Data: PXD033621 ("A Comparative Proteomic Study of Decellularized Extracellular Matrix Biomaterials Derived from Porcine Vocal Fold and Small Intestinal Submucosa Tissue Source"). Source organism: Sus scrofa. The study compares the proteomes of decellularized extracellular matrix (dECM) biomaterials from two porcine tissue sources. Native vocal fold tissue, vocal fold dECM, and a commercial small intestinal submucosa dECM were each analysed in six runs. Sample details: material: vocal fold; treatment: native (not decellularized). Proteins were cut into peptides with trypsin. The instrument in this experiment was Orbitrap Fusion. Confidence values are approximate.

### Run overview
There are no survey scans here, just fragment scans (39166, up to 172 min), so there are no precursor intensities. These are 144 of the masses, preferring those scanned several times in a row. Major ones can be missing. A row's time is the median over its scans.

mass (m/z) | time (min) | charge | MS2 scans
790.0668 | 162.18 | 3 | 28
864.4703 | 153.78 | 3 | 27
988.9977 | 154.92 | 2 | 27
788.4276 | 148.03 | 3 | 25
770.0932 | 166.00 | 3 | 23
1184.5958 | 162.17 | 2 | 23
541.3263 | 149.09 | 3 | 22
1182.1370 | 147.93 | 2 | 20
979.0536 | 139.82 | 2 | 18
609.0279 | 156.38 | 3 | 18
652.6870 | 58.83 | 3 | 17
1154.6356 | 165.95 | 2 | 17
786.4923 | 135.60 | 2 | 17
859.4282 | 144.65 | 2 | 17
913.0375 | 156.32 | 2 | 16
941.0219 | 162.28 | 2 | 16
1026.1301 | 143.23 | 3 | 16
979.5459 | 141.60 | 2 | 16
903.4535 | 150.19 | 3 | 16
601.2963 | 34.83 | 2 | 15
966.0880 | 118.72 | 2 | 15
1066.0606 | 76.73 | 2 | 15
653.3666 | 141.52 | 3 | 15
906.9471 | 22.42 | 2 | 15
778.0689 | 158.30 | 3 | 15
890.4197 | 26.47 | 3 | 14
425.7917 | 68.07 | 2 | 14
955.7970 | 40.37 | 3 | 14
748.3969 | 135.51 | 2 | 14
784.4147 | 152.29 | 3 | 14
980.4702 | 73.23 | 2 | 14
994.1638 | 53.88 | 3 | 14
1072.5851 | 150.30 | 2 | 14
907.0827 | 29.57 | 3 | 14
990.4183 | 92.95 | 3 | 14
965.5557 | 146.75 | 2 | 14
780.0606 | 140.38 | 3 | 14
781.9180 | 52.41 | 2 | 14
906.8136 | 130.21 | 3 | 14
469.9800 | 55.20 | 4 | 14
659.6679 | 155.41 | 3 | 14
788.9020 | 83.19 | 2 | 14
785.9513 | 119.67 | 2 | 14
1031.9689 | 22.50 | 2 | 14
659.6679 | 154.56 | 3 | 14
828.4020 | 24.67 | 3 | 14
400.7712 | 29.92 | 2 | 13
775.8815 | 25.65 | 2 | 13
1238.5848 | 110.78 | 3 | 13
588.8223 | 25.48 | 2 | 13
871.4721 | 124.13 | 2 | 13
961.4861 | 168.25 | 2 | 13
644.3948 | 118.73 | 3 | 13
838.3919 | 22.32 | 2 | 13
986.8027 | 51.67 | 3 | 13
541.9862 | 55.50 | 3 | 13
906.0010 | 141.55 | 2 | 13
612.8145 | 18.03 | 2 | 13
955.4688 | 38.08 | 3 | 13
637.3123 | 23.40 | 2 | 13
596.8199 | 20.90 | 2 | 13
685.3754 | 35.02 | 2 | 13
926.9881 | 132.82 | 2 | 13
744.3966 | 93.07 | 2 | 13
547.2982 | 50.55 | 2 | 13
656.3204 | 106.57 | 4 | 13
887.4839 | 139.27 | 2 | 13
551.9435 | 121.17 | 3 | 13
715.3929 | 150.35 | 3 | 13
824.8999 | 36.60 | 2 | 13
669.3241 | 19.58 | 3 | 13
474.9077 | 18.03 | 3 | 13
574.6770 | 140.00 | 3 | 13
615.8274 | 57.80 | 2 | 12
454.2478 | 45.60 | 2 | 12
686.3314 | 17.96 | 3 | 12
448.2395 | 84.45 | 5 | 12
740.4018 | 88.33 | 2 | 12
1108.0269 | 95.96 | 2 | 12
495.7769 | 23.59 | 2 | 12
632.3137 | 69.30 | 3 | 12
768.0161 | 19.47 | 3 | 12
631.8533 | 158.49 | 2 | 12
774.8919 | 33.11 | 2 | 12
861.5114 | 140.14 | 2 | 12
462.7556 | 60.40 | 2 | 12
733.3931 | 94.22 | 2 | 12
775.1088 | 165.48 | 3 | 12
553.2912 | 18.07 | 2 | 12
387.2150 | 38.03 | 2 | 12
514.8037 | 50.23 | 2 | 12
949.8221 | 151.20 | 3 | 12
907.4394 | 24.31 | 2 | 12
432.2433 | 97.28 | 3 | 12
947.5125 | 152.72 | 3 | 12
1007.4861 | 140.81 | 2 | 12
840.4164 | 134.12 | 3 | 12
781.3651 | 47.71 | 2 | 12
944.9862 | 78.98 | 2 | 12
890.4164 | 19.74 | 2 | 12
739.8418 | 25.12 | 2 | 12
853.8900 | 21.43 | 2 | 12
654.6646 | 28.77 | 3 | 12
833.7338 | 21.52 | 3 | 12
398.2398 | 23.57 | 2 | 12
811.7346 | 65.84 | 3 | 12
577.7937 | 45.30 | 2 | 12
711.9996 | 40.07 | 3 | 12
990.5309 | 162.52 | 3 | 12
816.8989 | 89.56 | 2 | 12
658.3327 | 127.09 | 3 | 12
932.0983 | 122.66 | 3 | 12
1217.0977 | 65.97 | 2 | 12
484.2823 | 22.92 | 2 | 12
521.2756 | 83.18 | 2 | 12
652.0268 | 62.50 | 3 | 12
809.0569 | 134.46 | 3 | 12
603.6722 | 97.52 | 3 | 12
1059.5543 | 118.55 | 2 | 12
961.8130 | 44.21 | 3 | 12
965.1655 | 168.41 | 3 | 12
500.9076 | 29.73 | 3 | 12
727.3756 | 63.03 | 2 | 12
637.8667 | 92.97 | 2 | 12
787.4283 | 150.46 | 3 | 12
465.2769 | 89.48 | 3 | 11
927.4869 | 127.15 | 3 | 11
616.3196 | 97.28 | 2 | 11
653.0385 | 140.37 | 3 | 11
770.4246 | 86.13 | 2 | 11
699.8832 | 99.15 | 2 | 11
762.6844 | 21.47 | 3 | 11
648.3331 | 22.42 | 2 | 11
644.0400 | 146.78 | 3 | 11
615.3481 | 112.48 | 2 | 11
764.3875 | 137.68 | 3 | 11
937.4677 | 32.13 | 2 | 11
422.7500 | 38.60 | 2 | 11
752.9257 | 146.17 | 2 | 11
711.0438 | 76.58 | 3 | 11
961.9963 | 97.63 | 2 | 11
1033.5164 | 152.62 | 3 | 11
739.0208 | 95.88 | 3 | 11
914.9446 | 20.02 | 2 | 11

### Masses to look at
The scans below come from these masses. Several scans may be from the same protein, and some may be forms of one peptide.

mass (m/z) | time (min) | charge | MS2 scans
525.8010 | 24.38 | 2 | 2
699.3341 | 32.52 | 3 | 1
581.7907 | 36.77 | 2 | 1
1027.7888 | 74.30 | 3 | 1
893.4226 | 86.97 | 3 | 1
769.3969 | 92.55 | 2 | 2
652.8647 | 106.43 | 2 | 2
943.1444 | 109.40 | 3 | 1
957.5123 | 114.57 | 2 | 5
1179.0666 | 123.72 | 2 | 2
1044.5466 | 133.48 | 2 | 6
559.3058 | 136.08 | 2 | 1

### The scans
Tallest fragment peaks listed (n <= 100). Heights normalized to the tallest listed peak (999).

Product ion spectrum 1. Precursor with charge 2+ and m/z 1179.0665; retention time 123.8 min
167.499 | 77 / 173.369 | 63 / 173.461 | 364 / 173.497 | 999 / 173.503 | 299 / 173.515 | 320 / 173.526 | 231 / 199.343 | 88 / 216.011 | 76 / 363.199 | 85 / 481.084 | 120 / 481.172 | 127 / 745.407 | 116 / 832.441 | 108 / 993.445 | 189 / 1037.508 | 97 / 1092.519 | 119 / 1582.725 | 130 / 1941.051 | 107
Top hit: SATFQIQNFDIVC[Carboxymethyl]SPVWTSR (good, 90%)
Peak identities:
363.199  y3
745.407  y6
832.441  y7
993.445  y8
1037.508  b9
1092.519  y9

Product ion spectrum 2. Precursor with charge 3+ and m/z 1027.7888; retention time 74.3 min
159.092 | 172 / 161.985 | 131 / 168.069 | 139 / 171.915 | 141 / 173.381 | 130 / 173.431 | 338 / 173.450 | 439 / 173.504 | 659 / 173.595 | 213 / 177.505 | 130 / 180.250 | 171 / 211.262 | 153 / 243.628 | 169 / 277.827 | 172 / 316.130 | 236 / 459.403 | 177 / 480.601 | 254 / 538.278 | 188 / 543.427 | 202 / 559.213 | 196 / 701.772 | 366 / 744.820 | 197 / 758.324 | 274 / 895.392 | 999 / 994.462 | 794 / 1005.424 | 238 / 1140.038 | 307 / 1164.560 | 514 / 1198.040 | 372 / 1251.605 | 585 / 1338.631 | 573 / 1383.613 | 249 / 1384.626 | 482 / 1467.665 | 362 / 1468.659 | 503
Top hit: WEENEN[Deamidated]GRC[Carboxymethyl]PQLVESSGLVNEQYEGR (good, 85%)
Peak identities:
159.092  immonium W
316.130  b2
559.213  b4
701.772  b11 2+
758.324  b12 2+
895.392  y7
994.462  y8
1140.038  y20 2+
1164.560  y10
1251.605  y11
1338.631  y12
1383.613  y24 2+
1467.665  y13
1468.659  y13 isotope

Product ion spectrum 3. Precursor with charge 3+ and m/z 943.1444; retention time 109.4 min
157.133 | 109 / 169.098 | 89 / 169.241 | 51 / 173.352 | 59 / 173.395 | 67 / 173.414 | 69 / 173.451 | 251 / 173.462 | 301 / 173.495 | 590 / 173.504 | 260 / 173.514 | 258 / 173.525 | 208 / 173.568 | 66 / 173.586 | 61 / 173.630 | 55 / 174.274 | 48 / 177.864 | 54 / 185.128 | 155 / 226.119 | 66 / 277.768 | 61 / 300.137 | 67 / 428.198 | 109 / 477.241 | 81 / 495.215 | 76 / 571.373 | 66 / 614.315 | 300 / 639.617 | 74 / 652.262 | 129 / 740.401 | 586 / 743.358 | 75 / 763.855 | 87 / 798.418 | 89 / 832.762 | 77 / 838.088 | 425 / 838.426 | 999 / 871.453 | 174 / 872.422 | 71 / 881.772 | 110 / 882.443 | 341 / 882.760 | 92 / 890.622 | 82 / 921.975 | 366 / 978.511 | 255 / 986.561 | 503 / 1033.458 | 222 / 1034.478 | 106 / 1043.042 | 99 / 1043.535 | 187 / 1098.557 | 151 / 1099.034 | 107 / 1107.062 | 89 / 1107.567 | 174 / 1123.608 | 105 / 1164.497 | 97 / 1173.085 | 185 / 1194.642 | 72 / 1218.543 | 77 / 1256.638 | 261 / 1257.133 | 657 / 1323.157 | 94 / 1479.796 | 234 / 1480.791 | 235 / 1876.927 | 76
Top hit: ALMPAMQELTFDPSTAHPSLVLSASGR (good, 90%)
Peak identities:
157.133  a2
185.128  b2
300.137  internal MPA
428.198  internal PAMQ
477.241  y5
740.401  y15 2+
743.358  b7
838.088  y24 3+
838.426  y24 3+ isotope
871.453  y17 2+
881.772  y25 3+
921.975  y18 2+
978.511  y19 2+
986.561  y10
1043.042  y20 2+
1043.535  y20 2+ isotope
1098.557  y21-NH3 2+
1107.062  y21 2+
1107.567  y21 2+ isotope
1123.608  y11
1194.642  y12
1256.638  y24 2+
1257.133  y24 2+ isotope
1479.796  y15
1480.791  y15 isotope

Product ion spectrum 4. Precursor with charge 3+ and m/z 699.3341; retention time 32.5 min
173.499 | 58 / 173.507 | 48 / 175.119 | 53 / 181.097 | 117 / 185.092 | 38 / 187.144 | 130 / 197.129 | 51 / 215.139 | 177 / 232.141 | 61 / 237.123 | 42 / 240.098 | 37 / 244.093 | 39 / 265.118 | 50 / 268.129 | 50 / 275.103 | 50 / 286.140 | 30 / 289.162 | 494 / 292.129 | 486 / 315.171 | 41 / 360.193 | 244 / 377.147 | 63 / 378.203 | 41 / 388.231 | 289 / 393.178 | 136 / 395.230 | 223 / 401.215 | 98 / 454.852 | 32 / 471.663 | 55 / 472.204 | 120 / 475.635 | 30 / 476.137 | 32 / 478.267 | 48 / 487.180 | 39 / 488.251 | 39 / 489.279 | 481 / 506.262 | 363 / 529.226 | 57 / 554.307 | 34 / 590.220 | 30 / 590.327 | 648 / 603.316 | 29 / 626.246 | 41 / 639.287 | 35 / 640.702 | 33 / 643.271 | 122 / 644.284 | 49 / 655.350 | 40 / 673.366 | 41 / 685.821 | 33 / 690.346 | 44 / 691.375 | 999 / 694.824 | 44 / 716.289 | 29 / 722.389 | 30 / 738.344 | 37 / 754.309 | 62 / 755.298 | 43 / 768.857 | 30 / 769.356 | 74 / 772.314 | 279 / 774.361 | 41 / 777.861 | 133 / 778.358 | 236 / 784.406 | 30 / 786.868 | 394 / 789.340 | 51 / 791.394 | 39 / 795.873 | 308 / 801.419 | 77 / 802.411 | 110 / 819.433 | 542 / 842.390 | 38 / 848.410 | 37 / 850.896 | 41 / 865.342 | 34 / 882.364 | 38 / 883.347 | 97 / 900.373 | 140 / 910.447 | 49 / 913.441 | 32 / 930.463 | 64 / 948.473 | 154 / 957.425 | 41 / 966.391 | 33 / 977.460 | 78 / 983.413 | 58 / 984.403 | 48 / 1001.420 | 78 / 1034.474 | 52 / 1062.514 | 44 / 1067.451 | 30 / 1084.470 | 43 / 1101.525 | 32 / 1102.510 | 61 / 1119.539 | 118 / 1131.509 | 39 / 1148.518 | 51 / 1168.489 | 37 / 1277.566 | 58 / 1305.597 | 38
Top hit: ITYQPSTGEGNEQTTTVGGR (firm, 99%)
Peak identities:
175.119  y1
185.092  internal PS
187.144  a2
197.129  b2-H2O
215.139  b2
232.141  y2
237.123  internal TY-CO
244.093  internal NE
265.118  internal TY
268.129  internal PST-H2O
286.140  internal PST
289.162  y3
292.129  internal YQ
360.193  b3-H2O
378.203  b3
388.231  y4
393.178  internal TYQ
401.215  y8-H2O 2+
472.204  internal PSTGE
478.267  a4
488.251  b4-H2O
489.279  y5
506.262  b4
529.226  internal PSTGEG
590.327  y6
603.316  b5
673.366  y7-H2O
690.346  b6
691.375  y7
694.824  y14-H2O 2+
738.344  y15-H2O 2+
774.361  b7-NH3
786.868  y16-H2O 2+
791.394  b7
795.873  y16 2+
801.419  y8-H2O
802.411  y8-NH3
819.433  y8
848.410  b8
850.896  y17-H2O 2+
930.463  y9-H2O
948.473  y9
977.460  b9
1034.474  b10
1062.514  y10
1101.525  y11-H2O
1102.510  y11-NH3
1119.539  y11
1148.518  b11
1277.566  b12
1305.597  y13

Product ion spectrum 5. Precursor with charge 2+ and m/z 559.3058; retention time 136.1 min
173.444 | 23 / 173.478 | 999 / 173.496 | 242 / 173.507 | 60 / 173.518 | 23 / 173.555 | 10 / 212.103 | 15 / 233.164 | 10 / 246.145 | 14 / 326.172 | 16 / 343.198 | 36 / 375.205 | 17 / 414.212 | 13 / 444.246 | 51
Top hit: FLNWITPNL (good, 90%)
Peak identities:
233.164  a2
246.145  y2
326.172  y3-NH3
343.198  y3
375.205  b3
444.246  y4

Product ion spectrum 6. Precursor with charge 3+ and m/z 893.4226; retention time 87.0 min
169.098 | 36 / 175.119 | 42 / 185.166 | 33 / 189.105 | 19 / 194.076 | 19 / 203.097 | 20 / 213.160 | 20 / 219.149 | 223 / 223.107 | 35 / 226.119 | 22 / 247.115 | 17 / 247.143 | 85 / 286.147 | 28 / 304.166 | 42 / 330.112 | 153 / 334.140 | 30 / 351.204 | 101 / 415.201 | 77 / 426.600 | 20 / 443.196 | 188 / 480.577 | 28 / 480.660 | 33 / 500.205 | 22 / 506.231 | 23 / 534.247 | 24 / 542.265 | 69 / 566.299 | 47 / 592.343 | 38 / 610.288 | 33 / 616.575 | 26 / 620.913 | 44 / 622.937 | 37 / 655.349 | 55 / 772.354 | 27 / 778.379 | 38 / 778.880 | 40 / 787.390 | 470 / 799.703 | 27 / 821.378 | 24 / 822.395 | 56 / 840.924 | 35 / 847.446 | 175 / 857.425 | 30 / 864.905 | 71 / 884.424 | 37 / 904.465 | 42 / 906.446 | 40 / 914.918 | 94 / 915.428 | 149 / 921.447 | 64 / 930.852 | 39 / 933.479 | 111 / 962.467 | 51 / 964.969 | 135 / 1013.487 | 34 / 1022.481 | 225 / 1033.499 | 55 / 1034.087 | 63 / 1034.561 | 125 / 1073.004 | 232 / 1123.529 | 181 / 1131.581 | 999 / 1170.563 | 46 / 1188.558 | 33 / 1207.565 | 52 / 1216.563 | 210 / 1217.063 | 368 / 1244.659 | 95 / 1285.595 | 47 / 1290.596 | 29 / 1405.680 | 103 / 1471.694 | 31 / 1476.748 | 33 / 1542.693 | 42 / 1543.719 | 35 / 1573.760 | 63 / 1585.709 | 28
Top hit: VFGETTN[Deamidated]SLSVAWDHADGPVQQYR (firm, 99%)
Peak identities:
175.119  y1
219.149  a2
247.143  b2
304.166  b3
334.140  internal FGE
415.201  b4-H2O
534.247  b5
821.378  y14 2+
847.446  y7
864.905  y15 2+
921.447  y16 2+
962.467  y8
964.969  y17 2+
1013.487  y18-H2O 2+
1022.481  y18 2+
1033.499  y9
1073.004  y19 2+
1123.529  y20 2+
1170.563  y10
1207.565  b12
1216.563  y22 2+
1217.063  y22 2+ isotope
1285.595  y11
1471.694  y12
1542.693  y13

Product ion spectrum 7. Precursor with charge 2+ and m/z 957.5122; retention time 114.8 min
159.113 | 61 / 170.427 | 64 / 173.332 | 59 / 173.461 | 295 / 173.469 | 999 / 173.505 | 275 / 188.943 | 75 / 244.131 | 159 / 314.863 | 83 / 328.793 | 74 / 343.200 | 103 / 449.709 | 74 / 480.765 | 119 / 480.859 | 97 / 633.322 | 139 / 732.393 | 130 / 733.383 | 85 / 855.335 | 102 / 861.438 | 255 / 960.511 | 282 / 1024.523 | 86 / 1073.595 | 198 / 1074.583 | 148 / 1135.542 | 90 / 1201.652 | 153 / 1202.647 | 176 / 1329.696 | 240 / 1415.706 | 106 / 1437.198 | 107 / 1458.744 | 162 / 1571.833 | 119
Top hit: SVGVLEQQLVEVEETVR (firm, 99%)
Peak identities:
159.113  a2
244.131  b3
343.200  b4
480.765  y8 2+
633.322  y5
732.393  y6
861.438  y7
960.511  y8
1073.595  y9
1201.652  y10
1202.647  y10 isotope
1329.696  y11
1458.744  y12
1571.833  y13

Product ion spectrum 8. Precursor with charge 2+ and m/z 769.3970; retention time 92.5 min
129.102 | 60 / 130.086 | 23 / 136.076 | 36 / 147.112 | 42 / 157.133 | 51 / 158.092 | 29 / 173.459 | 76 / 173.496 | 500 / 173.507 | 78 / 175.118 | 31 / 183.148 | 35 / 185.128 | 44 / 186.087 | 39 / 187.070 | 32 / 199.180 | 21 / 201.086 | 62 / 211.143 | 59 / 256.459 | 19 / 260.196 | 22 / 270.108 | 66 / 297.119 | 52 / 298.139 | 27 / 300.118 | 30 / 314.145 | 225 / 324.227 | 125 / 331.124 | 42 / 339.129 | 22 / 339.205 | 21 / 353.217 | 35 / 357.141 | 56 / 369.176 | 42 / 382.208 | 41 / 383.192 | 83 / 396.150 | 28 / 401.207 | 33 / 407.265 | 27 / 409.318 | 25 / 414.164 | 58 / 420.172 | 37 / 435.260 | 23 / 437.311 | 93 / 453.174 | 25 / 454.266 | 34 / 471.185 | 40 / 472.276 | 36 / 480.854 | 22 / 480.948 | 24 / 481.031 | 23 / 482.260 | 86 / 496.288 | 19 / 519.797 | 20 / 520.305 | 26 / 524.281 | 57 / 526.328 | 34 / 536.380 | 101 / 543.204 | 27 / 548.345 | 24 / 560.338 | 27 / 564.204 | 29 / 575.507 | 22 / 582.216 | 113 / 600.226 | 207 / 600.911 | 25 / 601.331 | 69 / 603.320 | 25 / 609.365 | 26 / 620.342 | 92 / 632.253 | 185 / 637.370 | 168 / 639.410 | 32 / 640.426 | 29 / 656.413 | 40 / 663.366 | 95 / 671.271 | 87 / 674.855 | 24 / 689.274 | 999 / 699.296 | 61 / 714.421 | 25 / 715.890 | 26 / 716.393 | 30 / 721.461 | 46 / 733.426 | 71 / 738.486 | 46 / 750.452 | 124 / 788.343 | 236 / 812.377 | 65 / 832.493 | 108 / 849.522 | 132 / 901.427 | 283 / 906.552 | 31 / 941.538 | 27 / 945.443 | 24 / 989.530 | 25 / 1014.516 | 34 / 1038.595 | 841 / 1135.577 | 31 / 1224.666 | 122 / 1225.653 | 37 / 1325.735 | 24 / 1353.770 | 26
Top hit: NAQPLLLVGPDSGGEA (firm, 99%)
Peak identities:
158.092  a2
183.148  internal PL-CO
186.087  b2
187.070  internal GE
201.086  y2-H2O
211.143  internal PL
270.108  internal GPD
297.119  b3-NH3
300.118  internal PDS
314.145  b3
324.227  internal PLL
331.124  internal SGGE
339.205  internal QPL
357.141  internal GPDS
369.176  internal VGPD
414.164  internal PDSGG
420.172  y5
437.311  internal PLLL
496.288  a5
524.281  b5
536.380  internal PLLLV
543.204  internal PDSGGE
620.342  b6-NH3
632.253  y7
637.370  b6
671.271  y8-H2O
689.274  y8
733.426  b7-NH3
750.452  b7
788.343  y9
832.493  b8-NH3
849.522  b8
901.427  y10
906.552  b9
1014.516  y11
1224.666  y13

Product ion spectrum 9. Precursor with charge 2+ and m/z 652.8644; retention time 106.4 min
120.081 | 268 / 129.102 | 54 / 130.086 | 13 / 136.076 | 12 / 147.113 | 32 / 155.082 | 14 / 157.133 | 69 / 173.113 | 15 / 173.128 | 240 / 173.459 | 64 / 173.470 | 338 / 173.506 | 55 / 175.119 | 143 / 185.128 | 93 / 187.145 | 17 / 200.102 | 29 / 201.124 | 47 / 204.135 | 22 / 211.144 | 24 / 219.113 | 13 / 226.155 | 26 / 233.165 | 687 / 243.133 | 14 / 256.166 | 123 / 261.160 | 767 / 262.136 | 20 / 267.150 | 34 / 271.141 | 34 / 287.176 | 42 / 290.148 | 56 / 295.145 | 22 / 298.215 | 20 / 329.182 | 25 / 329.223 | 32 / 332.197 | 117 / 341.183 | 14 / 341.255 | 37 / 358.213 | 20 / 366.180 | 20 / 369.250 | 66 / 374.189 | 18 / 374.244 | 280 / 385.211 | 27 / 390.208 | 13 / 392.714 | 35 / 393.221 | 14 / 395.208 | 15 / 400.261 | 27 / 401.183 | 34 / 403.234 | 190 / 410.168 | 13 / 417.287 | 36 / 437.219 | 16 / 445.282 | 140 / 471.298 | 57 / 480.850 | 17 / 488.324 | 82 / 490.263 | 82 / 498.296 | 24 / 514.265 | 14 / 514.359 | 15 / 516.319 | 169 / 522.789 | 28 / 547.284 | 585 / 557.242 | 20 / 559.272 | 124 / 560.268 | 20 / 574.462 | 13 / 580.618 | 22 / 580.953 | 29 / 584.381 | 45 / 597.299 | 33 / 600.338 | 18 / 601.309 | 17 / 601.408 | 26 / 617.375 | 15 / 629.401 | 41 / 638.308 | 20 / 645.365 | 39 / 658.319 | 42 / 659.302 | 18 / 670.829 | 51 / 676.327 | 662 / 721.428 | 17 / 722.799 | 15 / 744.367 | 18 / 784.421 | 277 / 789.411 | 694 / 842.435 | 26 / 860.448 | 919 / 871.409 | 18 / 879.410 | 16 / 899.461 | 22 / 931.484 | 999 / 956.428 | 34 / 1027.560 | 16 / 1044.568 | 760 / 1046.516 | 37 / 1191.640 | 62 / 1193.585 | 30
Top hit: LFLAALEGSLDR (firm, 99%)
Peak identities:
120.081  immonium F
157.133  internal LA-CO
175.119  y1
185.128  internal LA
233.165  a2
243.133  internal LE
256.166  internal LAA
261.160  b2
290.148  y2
332.197  internal FLA
369.250  internal LAAL
374.244  b3
385.211  internal AALE
395.208  y7 2+
403.234  y3
417.287  a4
445.282  b4
488.324  a5
490.263  y4
516.319  b5
522.789  y10 2+
547.284  y5
601.408  a6
629.401  b6
658.319  y6-H2O
659.302  y6-NH3
676.327  y6
789.411  y7
842.435  y8-H2O
860.448  y8
931.484  y9
1044.568  y10
1191.640  y11
Probably co-isolated: SIQAAFFFFDPKPAEDK/3 at m/z 653.33, with y1 147.113, b2 201.124, b3 329.182, y5 559.272, y7 784.421, y9 1046.516, y10 1193.585

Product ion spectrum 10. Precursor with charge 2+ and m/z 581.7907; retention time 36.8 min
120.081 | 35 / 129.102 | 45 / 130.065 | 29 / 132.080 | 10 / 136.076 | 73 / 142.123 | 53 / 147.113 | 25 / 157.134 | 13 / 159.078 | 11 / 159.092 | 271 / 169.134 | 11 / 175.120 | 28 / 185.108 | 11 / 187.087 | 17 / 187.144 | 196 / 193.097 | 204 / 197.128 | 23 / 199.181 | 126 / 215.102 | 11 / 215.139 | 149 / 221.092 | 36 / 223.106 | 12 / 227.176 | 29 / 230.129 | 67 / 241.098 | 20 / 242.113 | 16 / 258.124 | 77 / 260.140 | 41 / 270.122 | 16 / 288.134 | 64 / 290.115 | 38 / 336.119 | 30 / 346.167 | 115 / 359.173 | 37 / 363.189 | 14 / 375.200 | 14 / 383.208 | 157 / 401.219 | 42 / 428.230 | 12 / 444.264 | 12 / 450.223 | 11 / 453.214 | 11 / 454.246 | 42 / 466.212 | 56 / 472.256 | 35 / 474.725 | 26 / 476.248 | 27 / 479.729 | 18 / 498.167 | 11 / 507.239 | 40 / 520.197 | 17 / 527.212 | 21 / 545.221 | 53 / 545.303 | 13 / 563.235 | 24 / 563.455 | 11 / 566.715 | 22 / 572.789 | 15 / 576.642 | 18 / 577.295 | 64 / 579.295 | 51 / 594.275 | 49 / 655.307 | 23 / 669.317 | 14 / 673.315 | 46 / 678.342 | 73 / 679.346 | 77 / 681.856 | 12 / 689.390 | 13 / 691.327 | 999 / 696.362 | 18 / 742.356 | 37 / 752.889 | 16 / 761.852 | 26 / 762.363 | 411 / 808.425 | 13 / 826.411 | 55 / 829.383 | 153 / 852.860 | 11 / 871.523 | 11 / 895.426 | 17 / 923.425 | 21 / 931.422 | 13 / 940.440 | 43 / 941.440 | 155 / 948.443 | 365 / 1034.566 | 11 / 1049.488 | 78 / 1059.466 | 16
Top hit: ITWAPSGSTDK (firm, 99%)
Peak identities:
129.102  y1-H2O
147.113  y1
159.092  immonium W
187.144  a2
197.128  b2-H2O
215.139  b2
230.129  internal WA-CO
242.113  internal PSG
258.124  internal WA
260.140  internal TW-CO
270.122  internal TW-H2O
288.134  internal TW
346.167  y7 2+
359.173  internal TWA
363.189  y3
383.208  b3-H2O
401.219  b3
444.264  a4
450.223  y4
454.246  b4-H2O
466.212  y9-NH3 2+
472.256  b4
474.725  y9 2+
507.239  y5
545.221  internal PSGSTD
572.789  p-H2O 2+
594.275  y6
673.315  y7-H2O
691.327  y7
762.363  y8
931.422  y9-NH3
948.443  y9
1049.488  y10

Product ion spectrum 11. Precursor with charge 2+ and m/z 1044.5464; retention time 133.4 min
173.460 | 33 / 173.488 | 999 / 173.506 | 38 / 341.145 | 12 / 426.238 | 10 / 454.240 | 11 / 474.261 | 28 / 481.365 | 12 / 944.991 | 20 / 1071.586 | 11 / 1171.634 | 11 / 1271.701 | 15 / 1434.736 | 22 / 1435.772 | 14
Top hit: SLPGDAIYTVIENLQPETK (tentative, 60%)
Peak identities:
474.261  y4
1071.586  y9
1271.701  y11
1434.736  y12

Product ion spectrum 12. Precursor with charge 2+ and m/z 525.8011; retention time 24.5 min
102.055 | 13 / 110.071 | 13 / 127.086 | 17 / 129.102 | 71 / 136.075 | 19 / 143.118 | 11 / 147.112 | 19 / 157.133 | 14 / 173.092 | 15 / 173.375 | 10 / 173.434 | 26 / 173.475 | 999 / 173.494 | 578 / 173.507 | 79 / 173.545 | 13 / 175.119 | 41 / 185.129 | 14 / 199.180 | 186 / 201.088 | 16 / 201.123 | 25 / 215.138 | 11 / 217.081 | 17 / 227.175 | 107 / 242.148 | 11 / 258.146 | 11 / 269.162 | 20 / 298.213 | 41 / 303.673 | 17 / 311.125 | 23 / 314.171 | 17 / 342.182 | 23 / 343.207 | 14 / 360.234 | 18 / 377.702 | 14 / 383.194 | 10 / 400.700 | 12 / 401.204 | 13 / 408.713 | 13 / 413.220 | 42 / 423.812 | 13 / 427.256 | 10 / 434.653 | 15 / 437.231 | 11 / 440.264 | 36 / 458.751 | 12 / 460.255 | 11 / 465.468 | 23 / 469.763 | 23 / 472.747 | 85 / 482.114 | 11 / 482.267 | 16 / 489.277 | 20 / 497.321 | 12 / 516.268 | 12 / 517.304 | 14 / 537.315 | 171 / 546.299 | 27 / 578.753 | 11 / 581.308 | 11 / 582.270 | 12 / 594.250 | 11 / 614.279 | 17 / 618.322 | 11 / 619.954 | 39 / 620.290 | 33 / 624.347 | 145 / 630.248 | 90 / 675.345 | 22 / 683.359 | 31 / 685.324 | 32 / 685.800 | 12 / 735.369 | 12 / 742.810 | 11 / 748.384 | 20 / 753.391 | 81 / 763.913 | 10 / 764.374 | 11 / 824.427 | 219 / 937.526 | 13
Top hit: ILAESPPPAR (firm, 99%)
Peak identities:
102.055  immonium E
175.119  y1
199.180  a2
227.175  b2
269.162  y5 2+
298.213  b3
303.673  y6-H2O 2+
314.171  internal LAE
343.207  y3
401.204  internal LAES
427.256  b4
440.264  y4
460.255  y9-H2O 2+
537.315  y5
624.347  y6
753.391  y7
824.427  y8

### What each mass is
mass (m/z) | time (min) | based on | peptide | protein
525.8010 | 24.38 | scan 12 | ILAESPPPAR | MG53
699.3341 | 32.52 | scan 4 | ITYQPSTGEGNEQTTTVGGR | COL12A1
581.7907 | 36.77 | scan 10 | ITWAPSGSTDK | COL12A1
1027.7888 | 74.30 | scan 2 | WEENEN[Deamidated]GRC[Carboxymethyl]PQLVESSGLVNEQYEGR | Polymeric immunoglobulin receptor (Q9N2H7)
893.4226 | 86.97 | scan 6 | VFGETTN[Deamidated]SLSVAWDHADGPVQQYR | COL12A1
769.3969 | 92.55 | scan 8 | NAQPLLLVGPDSGGEA | MG53
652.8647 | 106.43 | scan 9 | LFLAALEGSLDR | MG53
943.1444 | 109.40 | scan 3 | ALMPAMQELTFDPSTAHPSLVLSASGR | MG53
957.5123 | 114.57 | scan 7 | SVGVLEQQLVEVEETVR | MG53
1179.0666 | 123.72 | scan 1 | SATFQIQNFDIVC[Carboxymethyl]SPVWTSR | COL12A1
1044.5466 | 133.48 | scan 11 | SLPGDAIYTVIENLQPETK (uncertain) | COL12A1, if the peptide is right
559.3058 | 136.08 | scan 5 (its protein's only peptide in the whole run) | FLNWITPNL | SLC25A20 (rests on one peptide)

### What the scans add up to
- Scans 1, 4, 6 and 10: 4 peptides of Collagen alpha-1(XII) chain (COL12A1, A0A8D1QHX8). These scans cover residues 1688-1698, 1788-1807, 2035-2058 and 2700-2719 of its 3065 residues. Scan 11 may belong here too.
- Scans 3, 7, 8, 9 and 12: 5 peptides of Tripartite motif-containing protein 72 (MG53, A0A1W6R2B4). These scans cover residues 150-166, 181-192, 251-260, 283-309 and 463-478 of its 478 residues.